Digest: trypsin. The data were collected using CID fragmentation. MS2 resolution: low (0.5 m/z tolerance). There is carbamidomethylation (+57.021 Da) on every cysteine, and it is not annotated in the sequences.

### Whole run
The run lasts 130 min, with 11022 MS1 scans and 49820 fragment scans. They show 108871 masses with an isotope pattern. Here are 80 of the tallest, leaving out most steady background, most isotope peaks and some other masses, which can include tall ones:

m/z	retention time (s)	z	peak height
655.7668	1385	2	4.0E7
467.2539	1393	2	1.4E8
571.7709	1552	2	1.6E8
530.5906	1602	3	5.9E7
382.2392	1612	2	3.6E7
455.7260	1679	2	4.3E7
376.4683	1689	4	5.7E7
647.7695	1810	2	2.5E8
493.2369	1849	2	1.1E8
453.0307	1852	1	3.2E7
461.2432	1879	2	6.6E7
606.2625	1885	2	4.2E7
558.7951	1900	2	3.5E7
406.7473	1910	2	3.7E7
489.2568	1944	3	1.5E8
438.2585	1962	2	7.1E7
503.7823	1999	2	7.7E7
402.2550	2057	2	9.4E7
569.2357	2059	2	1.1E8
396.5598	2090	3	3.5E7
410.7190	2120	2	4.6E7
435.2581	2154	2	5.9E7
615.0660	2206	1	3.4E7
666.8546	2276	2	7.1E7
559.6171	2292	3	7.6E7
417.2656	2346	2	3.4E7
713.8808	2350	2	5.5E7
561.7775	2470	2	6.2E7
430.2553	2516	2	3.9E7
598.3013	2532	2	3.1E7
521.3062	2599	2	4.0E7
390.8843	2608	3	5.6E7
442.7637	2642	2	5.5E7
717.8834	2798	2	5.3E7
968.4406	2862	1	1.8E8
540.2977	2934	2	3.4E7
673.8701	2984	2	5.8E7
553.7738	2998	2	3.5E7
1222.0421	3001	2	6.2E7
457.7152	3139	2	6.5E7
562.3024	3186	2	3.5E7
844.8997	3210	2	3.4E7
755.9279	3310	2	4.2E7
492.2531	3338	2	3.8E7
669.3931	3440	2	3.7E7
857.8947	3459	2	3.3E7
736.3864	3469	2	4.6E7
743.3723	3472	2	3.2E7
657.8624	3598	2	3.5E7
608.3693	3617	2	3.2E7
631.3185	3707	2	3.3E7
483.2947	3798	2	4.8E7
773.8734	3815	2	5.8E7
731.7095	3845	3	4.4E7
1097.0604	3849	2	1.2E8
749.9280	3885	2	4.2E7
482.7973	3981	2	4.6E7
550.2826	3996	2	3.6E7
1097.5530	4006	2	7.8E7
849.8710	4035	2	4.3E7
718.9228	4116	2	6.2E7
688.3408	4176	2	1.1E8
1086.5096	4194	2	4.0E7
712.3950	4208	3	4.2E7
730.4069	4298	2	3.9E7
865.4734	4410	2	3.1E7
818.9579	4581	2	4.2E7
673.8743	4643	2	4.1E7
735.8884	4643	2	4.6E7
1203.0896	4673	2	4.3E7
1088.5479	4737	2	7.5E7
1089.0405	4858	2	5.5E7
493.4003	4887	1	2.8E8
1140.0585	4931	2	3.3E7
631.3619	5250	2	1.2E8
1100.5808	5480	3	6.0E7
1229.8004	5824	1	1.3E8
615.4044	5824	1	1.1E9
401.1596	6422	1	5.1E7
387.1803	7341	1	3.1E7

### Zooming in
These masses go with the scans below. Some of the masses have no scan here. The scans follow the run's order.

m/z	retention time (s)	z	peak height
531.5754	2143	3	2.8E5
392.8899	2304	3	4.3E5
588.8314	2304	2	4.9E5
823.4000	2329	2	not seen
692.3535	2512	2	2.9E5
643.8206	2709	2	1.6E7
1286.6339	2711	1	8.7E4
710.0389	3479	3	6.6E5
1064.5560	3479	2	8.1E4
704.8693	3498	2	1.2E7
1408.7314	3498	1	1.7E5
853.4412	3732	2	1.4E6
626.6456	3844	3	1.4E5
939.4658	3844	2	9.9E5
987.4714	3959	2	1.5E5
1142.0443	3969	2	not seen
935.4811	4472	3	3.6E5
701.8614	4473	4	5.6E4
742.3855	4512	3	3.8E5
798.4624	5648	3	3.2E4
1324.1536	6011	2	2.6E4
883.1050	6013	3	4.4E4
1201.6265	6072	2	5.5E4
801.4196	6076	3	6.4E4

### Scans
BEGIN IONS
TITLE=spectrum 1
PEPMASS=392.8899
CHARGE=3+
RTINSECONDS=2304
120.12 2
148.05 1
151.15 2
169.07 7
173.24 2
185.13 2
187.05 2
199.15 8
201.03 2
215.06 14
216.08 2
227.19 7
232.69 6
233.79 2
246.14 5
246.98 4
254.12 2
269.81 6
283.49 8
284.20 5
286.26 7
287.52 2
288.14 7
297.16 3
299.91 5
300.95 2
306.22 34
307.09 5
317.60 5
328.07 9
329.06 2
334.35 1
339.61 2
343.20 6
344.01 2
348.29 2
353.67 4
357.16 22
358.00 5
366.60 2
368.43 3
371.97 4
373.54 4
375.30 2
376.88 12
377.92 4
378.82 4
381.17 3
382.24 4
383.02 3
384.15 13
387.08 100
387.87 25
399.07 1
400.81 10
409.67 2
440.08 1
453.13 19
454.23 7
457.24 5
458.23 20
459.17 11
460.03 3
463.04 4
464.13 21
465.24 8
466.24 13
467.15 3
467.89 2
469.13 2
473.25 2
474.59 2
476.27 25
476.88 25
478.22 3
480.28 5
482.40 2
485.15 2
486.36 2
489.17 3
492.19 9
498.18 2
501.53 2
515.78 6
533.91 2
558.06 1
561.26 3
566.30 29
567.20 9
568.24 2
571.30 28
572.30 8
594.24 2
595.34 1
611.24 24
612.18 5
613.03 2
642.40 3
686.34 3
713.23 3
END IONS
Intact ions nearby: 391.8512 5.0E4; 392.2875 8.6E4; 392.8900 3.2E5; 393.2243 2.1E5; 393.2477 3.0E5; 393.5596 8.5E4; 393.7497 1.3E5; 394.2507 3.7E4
Annotated peaks: 246.14 (y(2)), 464.13 (y(4)), 611.24 (y(5)), 306.22 (y(5)^2), 453.13 (b(4)), 566.30 (b(5)), 357.16 (b(6)^2), 400.81 (b(7)^2), 466.24 (b(8)^2), 215.06 (a(2)), 387.08 (prec-H2O^3), 454.23 (b(4) 13C), 465.24 (y(4) 13C), 567.20 (b(5) 13C), 612.18 (y(5) 13C)
Proposed peptides:
1. NKPIIFSMAR (prob. 99%)

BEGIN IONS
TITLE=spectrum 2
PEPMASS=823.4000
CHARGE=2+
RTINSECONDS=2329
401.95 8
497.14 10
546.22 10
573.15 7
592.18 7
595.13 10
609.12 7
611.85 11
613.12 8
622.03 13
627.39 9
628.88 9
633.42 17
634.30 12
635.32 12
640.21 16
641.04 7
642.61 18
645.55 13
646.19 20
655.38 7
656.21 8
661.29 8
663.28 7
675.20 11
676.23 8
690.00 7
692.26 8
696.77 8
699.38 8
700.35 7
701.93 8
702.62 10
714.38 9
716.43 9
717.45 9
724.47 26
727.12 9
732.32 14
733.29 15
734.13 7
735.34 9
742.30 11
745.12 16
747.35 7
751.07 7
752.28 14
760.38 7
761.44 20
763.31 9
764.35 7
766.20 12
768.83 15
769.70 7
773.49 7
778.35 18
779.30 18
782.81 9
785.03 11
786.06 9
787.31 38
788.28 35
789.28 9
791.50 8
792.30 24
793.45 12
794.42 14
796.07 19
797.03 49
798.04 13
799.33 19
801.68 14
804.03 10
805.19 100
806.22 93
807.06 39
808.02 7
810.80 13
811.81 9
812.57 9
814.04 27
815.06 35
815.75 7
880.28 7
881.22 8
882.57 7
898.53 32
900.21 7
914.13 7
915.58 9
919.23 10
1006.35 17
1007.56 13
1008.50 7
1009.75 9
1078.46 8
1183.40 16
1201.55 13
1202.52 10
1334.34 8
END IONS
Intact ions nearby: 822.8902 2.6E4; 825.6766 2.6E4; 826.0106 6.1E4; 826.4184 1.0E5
Annotated peaks: 546.22 (y(4)), 675.20 (y(5)), 919.23 (y(7)), 1006.35 (y(8)), 724.47 (y(12)^2), 640.21 (b(6)), 787.31 (y(6)-NH3), 699.38 (a(7)), 641.04 (b(6) 13C)
Proposed peptides:
1. VVIEQASDEEEEIR (prob. 90%)

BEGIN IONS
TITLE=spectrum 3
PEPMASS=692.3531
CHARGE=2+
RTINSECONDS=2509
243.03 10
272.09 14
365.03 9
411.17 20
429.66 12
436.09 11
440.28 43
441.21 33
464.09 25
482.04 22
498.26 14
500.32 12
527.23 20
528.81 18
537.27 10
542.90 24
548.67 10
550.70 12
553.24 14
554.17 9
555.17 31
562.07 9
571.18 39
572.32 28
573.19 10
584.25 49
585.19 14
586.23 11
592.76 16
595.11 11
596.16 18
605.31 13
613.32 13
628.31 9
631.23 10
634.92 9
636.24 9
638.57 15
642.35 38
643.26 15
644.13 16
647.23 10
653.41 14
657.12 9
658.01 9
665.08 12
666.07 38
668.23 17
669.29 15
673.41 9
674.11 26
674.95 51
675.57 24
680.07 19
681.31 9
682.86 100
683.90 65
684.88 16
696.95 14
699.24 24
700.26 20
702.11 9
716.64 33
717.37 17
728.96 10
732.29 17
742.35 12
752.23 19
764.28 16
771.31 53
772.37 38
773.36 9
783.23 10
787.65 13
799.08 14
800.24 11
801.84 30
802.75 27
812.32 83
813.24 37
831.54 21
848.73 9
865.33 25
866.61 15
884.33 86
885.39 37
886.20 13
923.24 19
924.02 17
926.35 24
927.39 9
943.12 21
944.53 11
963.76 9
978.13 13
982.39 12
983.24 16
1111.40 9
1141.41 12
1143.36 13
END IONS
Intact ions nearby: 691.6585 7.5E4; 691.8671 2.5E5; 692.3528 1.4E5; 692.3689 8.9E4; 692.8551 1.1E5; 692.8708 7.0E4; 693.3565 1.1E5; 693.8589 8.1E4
Annotated peaks: 411.17 (y(3)), 498.26 (y(4)), 555.17 (y(5)), 642.35 (y(6)), 771.31 (y(7)), 884.33 (y(8)), 1141.41 (y(11)), 571.18 (y(11)^2), 243.03 (b(2)), 500.32 (b(5)), 613.32 (b(6)), 742.35 (b(7)), 682.86 (prec-H2O^2), 643.26 (y(6) 13C), 885.39 (y(8) 13C)
Proposed peptides:
1. EIASVIESGSYTK (prob. 99%)

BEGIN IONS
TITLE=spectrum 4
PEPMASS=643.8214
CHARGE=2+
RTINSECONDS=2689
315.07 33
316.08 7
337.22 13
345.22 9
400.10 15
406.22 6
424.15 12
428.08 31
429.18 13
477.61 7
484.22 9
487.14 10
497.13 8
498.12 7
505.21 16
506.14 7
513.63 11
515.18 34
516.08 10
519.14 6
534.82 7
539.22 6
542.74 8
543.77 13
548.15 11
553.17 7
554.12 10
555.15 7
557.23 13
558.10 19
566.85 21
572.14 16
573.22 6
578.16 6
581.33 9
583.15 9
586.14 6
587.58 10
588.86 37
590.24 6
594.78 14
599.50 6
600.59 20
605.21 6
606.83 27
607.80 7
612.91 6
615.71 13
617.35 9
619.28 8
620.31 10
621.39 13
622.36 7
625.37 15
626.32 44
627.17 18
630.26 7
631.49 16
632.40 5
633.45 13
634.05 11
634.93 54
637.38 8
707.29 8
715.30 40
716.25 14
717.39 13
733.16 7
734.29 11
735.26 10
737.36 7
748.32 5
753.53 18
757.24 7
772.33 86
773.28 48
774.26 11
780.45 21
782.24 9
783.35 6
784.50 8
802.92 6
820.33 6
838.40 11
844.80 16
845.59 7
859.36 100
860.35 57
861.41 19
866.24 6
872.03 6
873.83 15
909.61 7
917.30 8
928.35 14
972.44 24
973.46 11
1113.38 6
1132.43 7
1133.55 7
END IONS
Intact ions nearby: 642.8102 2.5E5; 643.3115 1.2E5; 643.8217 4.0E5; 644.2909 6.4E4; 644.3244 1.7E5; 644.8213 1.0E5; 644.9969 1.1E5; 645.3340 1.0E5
Annotated peaks: 345.22 (y(3)), 505.21 (y(4)), 715.30 (y(6)), 772.33 (y(7)), 859.36 (y(8)), 972.44 (y(9)), 1132.43 (y(10)), 566.85 (y(10)^2), 315.07 (b(3)), 428.08 (b(4)), 515.18 (b(5)), 572.14 (b(6)), 782.24 (b(8)), 497.13 (b(5)-H2O), 554.12 (b(6)-H2O), 400.10 (a(4)), 487.14 (a(5) or y(4)-H2O), 634.93 (prec-H2O^2), 506.14 (y(4) 13C), 516.08 (b(5) 13C), 573.22 (b(6) 13C), 716.25 (y(6) 13C), 773.28 (y(7) 13C), 783.35 (b(8) 13C), 860.35 (y(8) 13C), 973.46 (y(9) 13C)
Proposed peptides:
1. GPCLSGPICGLR (prob. 99%)

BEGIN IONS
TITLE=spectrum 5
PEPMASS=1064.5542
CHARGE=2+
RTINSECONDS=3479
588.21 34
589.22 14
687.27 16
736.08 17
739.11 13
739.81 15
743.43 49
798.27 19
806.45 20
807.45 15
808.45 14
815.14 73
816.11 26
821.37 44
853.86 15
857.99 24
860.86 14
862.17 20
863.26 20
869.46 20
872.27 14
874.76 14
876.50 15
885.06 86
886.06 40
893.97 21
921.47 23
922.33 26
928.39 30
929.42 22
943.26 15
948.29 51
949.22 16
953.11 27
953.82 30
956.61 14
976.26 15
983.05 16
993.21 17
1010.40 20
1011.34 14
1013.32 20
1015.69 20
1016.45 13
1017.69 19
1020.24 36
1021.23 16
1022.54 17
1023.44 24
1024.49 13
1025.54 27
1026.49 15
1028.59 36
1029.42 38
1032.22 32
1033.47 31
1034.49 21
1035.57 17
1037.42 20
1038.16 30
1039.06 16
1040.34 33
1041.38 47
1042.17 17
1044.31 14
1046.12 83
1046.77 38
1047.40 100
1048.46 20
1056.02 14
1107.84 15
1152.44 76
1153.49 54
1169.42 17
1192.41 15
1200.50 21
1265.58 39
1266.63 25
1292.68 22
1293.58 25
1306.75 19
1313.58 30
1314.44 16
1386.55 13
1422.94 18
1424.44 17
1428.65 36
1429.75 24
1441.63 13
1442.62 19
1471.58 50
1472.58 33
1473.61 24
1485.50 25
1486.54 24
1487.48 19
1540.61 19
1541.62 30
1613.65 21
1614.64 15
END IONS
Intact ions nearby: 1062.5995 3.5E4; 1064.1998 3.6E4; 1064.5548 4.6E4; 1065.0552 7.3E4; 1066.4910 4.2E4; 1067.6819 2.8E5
Annotated peaks: 588.21 (y(5)), 687.27 (y(6)), 928.39 (y(8)), 1152.44 (y(10)), 1265.58 (y(11)), 1428.65 (y(12)), 1541.62 (y(13)), 863.26 (b(8)), 1200.50 (b(11)), 1313.58 (b(12)), 1441.63 (b(13)), 1540.61 (b(14)), 798.27 (y(7)-NH3), 815.14 (y(14)^2 or y(7)), 589.22 (y(5) 13C), 929.42 (y(8) 13C), 1153.49 (y(10) 13C), 1266.63 (y(11) 13C), 1314.44 (b(12) 13C), 1429.75 (y(12) 13C)
Proposed peptides:
1. GLDVDSLYISHIQVNQAQK (prob. 99%)

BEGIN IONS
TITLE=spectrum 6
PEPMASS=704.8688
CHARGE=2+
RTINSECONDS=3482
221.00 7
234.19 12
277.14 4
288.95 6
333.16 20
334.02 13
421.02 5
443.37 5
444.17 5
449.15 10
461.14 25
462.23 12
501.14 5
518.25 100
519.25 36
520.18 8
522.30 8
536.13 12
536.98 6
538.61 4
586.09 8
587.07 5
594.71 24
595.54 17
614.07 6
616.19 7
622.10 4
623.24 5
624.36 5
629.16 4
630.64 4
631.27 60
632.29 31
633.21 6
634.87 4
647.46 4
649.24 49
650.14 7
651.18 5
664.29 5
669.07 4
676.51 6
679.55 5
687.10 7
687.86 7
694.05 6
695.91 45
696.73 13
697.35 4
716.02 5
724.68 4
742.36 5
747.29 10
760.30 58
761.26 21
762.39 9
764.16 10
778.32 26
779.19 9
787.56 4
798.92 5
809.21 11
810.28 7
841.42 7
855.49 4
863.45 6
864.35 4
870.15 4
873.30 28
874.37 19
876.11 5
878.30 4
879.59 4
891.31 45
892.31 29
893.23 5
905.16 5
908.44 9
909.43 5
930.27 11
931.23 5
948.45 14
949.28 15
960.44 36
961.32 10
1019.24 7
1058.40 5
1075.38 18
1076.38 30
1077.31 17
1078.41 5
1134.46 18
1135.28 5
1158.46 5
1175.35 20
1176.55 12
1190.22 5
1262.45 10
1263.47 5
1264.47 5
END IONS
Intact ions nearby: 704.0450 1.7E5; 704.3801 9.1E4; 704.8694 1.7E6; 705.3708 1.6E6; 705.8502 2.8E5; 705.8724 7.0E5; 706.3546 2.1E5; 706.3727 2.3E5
Annotated peaks: 234.19 (y(2)), 333.16 (y(3)), 461.14 (y(4)), 518.25 (y(5)), 631.27 (y(6)), 760.30 (y(7)), 960.44 (y(9)), 1075.38 (y(10)), 594.71 (y(11)^2), 221.00 (b(2)), 449.15 (b(4)), 536.13 (b(5)), 649.24 (b(6)), 778.32 (b(7)), 891.31 (b(8)), 948.45 (b(9)), 1076.38 (b(10)), 1175.35 (b(11)), 1262.45 (b(12)), 444.17 (y(4)-NH3), 501.14 (y(5)-NH3), 742.36 (y(7)-H2O), 855.49 (y(8)-H2O), 930.27 (b(9)-H2O), 1158.46 (b(11)-NH3), 421.02 (a(4)), 873.30 (y(8) or b(8)-H2O), 695.91 (prec-H2O^2), 519.25 (y(5) 13C), 536.98 (b(5) 13C), 632.29 (y(6) 13C), 650.14 (b(6) 13C), 761.26 (y(7) 13C), 779.19 (b(7) 13C), 892.31 (b(8) 13C), 931.23 (b(9)-H2O 13C), 961.32 (y(9) 13C), 1077.31 (b(10) 13C), 1176.55 (b(11) 13C), 1263.47 (b(12) 13C)
Proposed peptides:
1. GYLDSLEIGQVSK (prob. 99%)

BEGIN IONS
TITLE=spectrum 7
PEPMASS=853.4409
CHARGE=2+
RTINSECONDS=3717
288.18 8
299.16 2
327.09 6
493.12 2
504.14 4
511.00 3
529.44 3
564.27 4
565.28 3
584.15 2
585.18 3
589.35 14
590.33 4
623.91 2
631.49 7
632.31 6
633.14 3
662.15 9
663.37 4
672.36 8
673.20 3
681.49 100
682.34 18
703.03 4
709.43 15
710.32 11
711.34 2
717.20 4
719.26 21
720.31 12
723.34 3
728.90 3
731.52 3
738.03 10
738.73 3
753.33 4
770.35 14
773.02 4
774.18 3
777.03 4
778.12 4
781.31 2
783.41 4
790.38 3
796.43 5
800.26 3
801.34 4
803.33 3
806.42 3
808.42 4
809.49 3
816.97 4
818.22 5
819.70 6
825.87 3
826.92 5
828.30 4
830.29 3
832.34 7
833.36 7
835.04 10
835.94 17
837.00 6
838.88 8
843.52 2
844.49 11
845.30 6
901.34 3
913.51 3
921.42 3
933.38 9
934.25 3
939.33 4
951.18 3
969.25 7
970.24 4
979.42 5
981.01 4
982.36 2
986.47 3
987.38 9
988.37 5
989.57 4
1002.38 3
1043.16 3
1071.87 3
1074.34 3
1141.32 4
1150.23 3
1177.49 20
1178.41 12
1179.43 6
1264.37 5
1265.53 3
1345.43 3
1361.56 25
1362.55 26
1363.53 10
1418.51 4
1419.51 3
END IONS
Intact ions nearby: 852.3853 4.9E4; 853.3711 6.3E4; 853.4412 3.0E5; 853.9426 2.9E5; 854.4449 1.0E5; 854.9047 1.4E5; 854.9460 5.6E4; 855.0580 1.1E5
Annotated peaks: 288.18 (y(2)), 504.14 (y(4)), 719.26 (y(6)), 832.34 (y(7)), 933.38 (y(8)), 1177.49 (y(10)), 589.35 (y(10)^2), 1361.56 (y(12)), 681.49 (y(12)^2), 738.03 (y(13)^2), 987.38 (b(10)), 1418.51 (b(14)), 327.09 (b(4)-H2O), 844.49 (prec-H2O^2), 720.31 (y(6) 13C), 934.25 (y(8) 13C), 988.37 (b(10) 13C), 1178.41 (y(10) 13C), 1362.55 (y(12) 13C), 1419.51 (b(14) 13C)
Proposed peptides:
1. SGSLPSPFTISQTDLR (prob. 99%)

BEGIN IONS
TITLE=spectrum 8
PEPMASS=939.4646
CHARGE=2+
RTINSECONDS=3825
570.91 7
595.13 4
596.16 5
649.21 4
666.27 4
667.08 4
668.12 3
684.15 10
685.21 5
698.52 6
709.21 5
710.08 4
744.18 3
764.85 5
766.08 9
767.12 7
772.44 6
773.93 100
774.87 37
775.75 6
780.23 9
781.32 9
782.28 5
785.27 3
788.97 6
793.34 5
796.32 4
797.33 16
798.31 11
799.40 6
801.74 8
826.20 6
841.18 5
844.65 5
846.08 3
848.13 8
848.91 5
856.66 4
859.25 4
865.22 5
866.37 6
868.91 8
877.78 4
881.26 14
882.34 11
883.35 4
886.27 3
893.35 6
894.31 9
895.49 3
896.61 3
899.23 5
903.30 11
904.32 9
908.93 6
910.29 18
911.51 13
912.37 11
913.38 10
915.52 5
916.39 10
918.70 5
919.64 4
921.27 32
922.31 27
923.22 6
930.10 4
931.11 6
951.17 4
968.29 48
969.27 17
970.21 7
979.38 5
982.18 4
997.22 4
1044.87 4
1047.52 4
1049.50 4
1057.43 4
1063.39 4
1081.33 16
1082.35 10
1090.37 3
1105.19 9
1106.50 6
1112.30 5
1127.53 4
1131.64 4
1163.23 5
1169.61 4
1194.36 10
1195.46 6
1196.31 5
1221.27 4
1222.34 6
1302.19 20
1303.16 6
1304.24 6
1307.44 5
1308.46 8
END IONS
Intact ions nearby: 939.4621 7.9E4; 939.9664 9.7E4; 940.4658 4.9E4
Annotated peaks: 595.13 (y(5)), 709.21 (y(6)), 766.08 (y(7)), 881.26 (y(8)), 968.29 (y(9)), 1081.33 (y(10)), 1194.36 (y(11)), 1307.44 (y(12)), 684.15 (b(6)), 797.33 (b(7)), 910.29 (b(8)), 951.17 (y(9)-NH3), 666.27 (b(6)-H2O), 780.23 (b(7)-NH3), 893.35 (b(8)-NH3), 979.38 (b(9)-H2O), 685.21 (b(6) 13C), 969.27 (y(9) 13C), 1082.35 (y(10) 13C), 1195.46 (y(11) 13C)
Proposed peptides:
1. INDEVLLLSDGNGDFTR (prob. 99%)

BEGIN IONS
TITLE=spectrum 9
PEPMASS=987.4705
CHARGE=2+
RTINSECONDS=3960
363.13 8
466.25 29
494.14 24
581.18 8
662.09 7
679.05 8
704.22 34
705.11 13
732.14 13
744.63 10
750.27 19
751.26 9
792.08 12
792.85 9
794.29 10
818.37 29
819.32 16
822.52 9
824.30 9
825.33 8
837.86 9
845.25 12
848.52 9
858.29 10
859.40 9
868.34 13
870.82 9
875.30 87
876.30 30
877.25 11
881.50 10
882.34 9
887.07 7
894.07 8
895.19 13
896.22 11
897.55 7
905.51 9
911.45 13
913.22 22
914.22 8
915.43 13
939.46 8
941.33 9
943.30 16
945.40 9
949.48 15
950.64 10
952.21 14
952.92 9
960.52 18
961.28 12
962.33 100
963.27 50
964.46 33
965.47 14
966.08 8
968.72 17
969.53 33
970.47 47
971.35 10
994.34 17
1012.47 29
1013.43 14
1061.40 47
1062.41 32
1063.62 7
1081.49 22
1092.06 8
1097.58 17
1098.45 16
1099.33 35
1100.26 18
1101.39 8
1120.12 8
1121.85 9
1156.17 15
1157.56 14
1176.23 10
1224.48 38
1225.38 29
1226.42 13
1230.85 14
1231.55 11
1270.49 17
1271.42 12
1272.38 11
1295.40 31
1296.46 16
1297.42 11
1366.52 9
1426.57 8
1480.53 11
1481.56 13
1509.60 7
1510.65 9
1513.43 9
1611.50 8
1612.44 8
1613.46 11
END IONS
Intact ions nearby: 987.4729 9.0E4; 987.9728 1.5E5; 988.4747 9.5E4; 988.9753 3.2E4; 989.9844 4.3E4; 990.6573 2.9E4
Annotated peaks: 363.13 (y(3)), 494.14 (y(4)), 704.22 (y(6)), 818.37 (y(7)), 875.30 (y(8)), 962.33 (y(9)), 1061.40 (y(10)), 1224.48 (y(11)), 1295.40 (y(12)), 1426.57 (y(13)), 679.05 (b(6)), 750.27 (b(7)), 913.22 (b(8)), 1012.47 (b(9)), 1099.33 (b(10)), 1270.49 (b(12)), 1480.53 (b(14)), 858.29 (y(8)-NH3), 662.09 (b(6)-NH3), 732.14 (b(7)-H2O), 895.19 (b(8)-H2O), 994.34 (b(9)-H2O), 705.11 (y(6) 13C), 751.26 (b(7) 13C), 819.32 (y(7) 13C), 876.30 (y(8) 13C), 914.22 (b(8) 13C), 963.27 (y(9) 13C), 1013.43 (b(9) 13C), 1062.41 (y(10) 13C), 1100.26 (b(10) 13C), 1225.38 (y(11) 13C), 1271.42 (b(12) 13C), 1296.46 (y(12) 13C)
Proposed peptides:
1. FLEASMAYVSGNPIMTDK (prob. 99%)

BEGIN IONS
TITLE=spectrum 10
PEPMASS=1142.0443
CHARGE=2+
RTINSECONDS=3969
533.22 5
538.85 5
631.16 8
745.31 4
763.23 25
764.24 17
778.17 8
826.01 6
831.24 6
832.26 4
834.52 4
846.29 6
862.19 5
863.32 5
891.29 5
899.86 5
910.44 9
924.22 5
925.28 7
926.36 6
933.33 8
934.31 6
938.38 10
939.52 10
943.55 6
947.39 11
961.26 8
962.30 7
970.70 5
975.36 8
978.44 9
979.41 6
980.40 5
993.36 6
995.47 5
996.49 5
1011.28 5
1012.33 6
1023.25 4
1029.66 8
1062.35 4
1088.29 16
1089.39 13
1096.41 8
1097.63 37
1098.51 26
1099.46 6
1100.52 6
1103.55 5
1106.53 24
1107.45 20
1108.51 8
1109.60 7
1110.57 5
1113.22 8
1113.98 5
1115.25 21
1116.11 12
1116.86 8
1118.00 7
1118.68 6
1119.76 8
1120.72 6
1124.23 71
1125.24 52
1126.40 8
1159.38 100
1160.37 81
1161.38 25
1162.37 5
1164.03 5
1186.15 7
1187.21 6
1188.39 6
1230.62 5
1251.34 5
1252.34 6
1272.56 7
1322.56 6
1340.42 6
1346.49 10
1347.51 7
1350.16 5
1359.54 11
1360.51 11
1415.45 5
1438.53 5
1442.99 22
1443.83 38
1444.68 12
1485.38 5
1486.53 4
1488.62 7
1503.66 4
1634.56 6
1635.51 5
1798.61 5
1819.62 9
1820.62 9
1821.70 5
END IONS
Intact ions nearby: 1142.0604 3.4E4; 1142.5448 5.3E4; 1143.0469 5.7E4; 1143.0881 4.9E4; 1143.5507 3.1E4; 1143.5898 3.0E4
Annotated peaks: 533.22 (y(4)), 763.23 (y(6)), 862.19 (y(7)), 933.33 (y(8)), 1062.35 (y(9)), 1159.38 (y(10)), 1272.56 (y(11)), 1359.54 (y(12)), 1634.56 (y(14)), 924.22 (b(7)), 1011.28 (b(8)), 1124.23 (b(9)), 745.31 (y(6)-H2O), 631.16 (b(5)-H2O), 778.17 (b(6)-H2O), 993.36 (b(8)-H2O), 1106.53 (b(9)-H2O), 1503.66 (b(13)-NH3), 1096.41 (a(9)), 934.31 (y(8) 13C), 1125.24 (b(9) 13C), 1160.37 (y(10) 13C), 1360.51 (y(12) 13C), 1635.51 (y(14) 13C)
Proposed peptides:
1. EQDIYFQSIPEAVTETEQR (prob. 99%)

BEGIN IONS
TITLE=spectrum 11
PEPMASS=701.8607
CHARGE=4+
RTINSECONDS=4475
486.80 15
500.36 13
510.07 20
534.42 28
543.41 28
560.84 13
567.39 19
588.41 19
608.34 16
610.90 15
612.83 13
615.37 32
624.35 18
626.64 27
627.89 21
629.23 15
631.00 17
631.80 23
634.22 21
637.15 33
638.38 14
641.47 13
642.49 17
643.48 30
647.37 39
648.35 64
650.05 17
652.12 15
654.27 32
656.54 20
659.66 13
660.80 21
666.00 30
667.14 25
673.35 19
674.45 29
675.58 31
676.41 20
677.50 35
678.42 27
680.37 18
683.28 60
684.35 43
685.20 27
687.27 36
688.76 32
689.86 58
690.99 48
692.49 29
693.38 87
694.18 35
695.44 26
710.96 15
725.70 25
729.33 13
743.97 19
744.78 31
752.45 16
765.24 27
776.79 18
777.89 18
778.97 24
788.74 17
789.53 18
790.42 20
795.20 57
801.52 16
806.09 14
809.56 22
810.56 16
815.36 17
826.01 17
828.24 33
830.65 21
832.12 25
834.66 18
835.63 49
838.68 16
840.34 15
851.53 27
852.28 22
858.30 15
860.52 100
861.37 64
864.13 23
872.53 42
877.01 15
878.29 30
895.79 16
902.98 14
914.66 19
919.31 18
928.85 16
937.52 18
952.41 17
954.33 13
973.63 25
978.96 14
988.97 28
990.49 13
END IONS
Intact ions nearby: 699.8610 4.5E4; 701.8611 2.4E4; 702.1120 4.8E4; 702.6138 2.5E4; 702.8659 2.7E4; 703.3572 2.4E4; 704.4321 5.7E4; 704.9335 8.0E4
Annotated peaks: 687.27 (y(6)), 744.78 (y(14)^2), 795.20 (y(15)^2), 988.97 (y(19)^2), 878.29 (y(26)^3), 500.36 (b(5)), 642.49 (b(7)), 729.33 (b(8)), 860.52 (y(16)^2 or b(18)^2)
Proposed peptides:
1. TALVDAASVGSLMTTTEAAVVEAPKDEK (prob. 90%)

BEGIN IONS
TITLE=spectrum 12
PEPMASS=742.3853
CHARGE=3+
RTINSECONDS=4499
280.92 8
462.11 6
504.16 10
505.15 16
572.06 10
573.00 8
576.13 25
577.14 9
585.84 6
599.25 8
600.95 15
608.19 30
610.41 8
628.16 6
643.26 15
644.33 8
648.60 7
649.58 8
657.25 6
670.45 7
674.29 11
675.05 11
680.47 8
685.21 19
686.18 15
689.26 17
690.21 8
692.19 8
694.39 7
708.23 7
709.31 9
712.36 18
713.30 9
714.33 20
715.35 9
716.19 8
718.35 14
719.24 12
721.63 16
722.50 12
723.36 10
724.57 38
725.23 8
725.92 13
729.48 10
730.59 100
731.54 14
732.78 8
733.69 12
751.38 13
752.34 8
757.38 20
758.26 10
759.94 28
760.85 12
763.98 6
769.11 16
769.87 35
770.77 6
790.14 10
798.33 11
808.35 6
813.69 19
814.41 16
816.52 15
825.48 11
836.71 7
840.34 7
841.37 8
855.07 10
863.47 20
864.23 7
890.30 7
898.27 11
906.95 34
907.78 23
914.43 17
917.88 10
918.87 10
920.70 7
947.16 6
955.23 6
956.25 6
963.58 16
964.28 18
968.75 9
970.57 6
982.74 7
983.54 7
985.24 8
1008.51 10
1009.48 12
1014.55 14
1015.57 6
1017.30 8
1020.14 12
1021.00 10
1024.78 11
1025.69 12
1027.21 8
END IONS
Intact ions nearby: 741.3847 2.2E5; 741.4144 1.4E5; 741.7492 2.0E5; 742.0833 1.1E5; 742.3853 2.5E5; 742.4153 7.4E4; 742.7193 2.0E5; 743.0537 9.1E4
Annotated peaks: 462.11 (y(4)), 576.13 (y(5)), 689.26 (y(6)), 790.14 (y(7)), 600.95 (y(11)^2), 657.25 (y(12)^2), 757.38 (y(14)^2), 863.47 (y(16)^2), 906.95 (y(17)^2), 963.58 (y(18)^2), 1020.14 (y(19)^2), 599.25 (b(6)), 712.36 (b(7)), 610.41 (b(12)^2), 718.35 (b(14)^2), 769.11 (b(15)^2), 825.48 (b(16)^2), 694.39 (b(7)-H2O), 577.14 (y(5) 13C), 690.21 (y(6) 13C), 713.30 (b(7) 13C)
Proposed peptides:
1. GELLSVLAELGHESTLNEASR (prob. 99%)

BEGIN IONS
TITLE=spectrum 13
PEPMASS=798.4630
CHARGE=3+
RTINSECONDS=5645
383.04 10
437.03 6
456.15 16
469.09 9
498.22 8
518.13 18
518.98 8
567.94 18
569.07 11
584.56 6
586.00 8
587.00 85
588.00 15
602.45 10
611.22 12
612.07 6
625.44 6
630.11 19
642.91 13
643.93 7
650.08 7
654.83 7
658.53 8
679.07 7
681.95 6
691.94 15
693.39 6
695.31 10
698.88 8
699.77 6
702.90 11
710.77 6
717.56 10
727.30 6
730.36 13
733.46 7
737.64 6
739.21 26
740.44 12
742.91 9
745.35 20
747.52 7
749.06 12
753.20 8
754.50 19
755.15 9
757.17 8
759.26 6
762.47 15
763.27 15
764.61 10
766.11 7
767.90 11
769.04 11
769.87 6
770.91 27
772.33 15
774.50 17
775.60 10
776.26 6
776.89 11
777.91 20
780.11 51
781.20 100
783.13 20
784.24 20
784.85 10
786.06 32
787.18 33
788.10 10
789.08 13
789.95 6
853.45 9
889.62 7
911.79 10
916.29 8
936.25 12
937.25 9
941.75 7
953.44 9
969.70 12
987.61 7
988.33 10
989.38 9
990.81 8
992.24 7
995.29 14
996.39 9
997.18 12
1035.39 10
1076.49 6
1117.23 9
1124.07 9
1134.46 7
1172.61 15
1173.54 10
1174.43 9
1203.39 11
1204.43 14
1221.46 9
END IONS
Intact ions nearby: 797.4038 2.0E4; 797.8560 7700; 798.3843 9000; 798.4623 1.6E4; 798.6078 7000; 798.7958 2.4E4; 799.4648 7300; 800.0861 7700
Annotated peaks: 456.15 (y(4)), 1172.61 (y(10)), 587.00 (y(10)^2), 1134.46 (b(11)), 567.94 (b(11)^2), 969.70 (b(18)^2), 1124.07 (b(21)^2), 781.20 (b(15)-H2O^2), 1173.54 (y(10) 13C)
Proposed peptides:
1. VPPTDVVEVVVSPPYVFLPLVK (prob. 90%)

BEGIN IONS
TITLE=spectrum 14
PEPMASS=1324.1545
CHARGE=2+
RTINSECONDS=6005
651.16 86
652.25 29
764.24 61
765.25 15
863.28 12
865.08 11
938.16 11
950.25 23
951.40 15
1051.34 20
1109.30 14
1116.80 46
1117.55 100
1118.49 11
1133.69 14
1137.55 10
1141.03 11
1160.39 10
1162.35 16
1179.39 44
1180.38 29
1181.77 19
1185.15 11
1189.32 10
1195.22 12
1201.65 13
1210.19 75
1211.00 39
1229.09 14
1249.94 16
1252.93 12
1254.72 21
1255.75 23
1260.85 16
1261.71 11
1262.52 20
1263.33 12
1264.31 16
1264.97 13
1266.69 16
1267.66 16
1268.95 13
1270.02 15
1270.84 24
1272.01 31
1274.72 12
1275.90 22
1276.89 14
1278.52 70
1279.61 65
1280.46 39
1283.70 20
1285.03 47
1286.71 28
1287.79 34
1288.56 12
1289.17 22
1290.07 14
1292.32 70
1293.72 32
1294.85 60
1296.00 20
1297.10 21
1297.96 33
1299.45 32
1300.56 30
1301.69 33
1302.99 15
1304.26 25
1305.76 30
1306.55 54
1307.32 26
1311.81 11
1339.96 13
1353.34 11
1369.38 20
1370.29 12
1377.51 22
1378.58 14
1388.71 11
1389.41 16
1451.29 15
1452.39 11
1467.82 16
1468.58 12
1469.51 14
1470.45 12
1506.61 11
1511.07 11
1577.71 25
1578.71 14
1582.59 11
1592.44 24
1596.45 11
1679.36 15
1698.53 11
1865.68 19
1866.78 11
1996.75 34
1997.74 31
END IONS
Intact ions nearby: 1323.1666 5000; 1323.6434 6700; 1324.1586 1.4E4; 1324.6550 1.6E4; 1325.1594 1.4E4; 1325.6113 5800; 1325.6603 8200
Annotated peaks: 651.16 (y(5)), 764.24 (y(6)), 863.28 (y(7)), 950.25 (y(8)), 1051.34 (y(9)), 1179.39 (y(10)), 1278.52 (y(11)), 1377.51 (y(12)), 1506.61 (y(13)), 1577.71 (y(14)), 1116.80 (y(20)^2), 1210.19 (y(21)^2), 1266.69 (y(22)^2), 1996.75 (b(18)), 1865.68 (b(17)-H2O), 652.25 (y(5) 13C), 765.25 (y(6) 13C), 951.40 (y(8) 13C), 1180.38 (y(10) 13C), 1279.61 (y(11) 13C), 1378.58 (y(12) 13C), 1578.71 (y(14) 13C), 1997.74 (b(18) 13C)
Proposed peptides:
1. DIWPSNDEIAEVVQTSVLPEMFK (prob. 99%)

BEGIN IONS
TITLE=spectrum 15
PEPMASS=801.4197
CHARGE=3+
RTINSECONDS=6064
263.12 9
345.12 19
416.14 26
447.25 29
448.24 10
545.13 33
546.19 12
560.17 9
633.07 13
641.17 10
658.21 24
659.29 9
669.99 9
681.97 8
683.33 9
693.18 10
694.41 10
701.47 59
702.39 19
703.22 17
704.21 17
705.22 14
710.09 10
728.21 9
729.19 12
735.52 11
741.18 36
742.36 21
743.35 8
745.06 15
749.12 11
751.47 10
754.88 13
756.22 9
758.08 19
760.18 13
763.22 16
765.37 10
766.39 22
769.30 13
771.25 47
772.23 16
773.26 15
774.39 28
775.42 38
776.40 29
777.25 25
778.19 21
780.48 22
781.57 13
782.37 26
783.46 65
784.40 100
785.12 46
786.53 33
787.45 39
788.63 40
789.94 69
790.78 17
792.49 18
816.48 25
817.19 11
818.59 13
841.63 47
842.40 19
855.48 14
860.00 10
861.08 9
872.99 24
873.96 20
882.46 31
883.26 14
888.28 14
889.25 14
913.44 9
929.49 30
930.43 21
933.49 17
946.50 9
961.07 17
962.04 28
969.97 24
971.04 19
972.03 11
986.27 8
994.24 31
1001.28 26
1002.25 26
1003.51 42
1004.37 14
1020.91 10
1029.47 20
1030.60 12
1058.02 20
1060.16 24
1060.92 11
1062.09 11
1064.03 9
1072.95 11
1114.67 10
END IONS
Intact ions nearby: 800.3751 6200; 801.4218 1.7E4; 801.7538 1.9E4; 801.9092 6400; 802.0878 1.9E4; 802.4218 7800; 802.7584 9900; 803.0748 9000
Annotated peaks: 345.12 (y(3)), 416.14 (y(4)), 545.13 (y(5)), 658.21 (y(6)), 771.25 (y(7)), 701.47 (y(12)^2), 758.08 (y(13)^2), 1072.95 (y(19)^2), 888.28 (b(8)), 1001.28 (b(9)), 816.48 (b(14)^2), 872.99 (b(15)^2), 929.49 (b(16)^2), 994.24 (b(17)^2), 1029.47 (b(18)^2), 1058.02 (b(19)^2), 1114.67 (b(20)^2), 546.19 (y(5) 13C), 659.29 (y(6) 13C), 772.23 (y(7) 13C)
Proposed peptides:
1. WADSPISMLPIYQELIEAGLR (prob. 90%)

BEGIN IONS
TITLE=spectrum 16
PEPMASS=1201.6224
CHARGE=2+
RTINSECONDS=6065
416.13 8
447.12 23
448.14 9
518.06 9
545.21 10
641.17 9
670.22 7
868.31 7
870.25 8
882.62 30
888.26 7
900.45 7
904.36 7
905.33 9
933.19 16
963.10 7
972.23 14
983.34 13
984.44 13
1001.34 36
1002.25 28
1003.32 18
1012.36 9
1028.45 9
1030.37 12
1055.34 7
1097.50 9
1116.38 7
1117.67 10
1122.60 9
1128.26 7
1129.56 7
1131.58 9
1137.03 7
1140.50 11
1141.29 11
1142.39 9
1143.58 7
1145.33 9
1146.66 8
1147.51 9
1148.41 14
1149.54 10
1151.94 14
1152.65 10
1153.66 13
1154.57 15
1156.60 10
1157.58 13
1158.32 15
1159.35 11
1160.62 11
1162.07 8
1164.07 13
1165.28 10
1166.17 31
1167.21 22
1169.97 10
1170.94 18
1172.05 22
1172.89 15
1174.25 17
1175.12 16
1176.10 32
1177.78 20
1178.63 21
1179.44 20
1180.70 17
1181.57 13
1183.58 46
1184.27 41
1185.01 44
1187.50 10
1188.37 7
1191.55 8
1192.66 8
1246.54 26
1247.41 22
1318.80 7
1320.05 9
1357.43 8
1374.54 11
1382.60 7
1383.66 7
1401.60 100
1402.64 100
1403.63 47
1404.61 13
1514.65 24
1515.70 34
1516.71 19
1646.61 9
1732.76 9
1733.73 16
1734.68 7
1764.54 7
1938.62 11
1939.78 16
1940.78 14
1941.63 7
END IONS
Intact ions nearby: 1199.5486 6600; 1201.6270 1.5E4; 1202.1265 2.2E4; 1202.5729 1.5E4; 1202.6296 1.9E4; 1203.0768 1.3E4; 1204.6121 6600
Same neutral mass as scan 15, in a different charge state and at about the same time. The peaks in common include scan 15's b(8), b(9), y(4) and y(5).
Annotated peaks: 416.13 (y(4)), 545.21 (y(5)), 900.45 (y(8)), 1028.45 (y(9)), 1191.55 (y(10)), 1401.60 (y(12)), 1514.65 (y(13)), 1732.76 (y(15)), 972.23 (y(17)^2), 670.22 (b(6)), 888.26 (b(8)), 1001.34 (b(9)), 1374.54 (b(12)), 641.17 (y(6)-NH3), 963.10 (y(17)-H2O^2), 870.25 (b(8)-H2O), 983.34 (b(9)-H2O), 1357.43 (b(12)-NH3), 1002.25 (b(9) 13C), 1402.64 (y(12) 13C)
Proposed peptides:
1. WADSPISMLPIYQELIEAGLR (prob. 90%)

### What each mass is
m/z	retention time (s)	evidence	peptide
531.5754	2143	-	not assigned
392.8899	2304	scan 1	NKPIIFSMAR
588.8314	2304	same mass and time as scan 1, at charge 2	NKPIIFSMAR
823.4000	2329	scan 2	VVIEQASDEEEEIR
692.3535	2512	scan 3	EIASVIESGSYTK
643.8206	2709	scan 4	GPCLSGPICGLR
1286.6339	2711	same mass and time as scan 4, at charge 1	GPCLSGPICGLR
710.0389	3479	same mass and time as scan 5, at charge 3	GLDVDSLYISHIQVNQAQK
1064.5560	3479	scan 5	GLDVDSLYISHIQVNQAQK
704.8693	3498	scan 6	GYLDSLEIGQVSK
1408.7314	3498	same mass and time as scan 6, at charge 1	GYLDSLEIGQVSK
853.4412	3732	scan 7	SGSLPSPFTISQTDLR
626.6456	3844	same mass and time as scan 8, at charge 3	INDEVLLLSDGNGDFTR
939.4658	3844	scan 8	INDEVLLLSDGNGDFTR
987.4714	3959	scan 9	FLEASMAYVSGNPIMTDK
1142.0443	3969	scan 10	EQDIYFQSIPEAVTETEQR
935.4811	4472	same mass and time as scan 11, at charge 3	TALVDAASVGSLMTTTEAAVVEAPKDEK
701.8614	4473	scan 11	TALVDAASVGSLMTTTEAAVVEAPKDEK
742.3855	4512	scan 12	GELLSVLAELGHESTLNEASR
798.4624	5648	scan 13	VPPTDVVEVVVSPPYVFLPLVK
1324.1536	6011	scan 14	DIWPSNDEIAEVVQTSVLPEMFK
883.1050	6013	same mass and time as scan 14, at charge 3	DIWPSNDEIAEVVQTSVLPEMFK
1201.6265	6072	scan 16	WADSPISMLPIYQELIEAGLR
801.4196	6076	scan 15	WADSPISMLPIYQELIEAGLR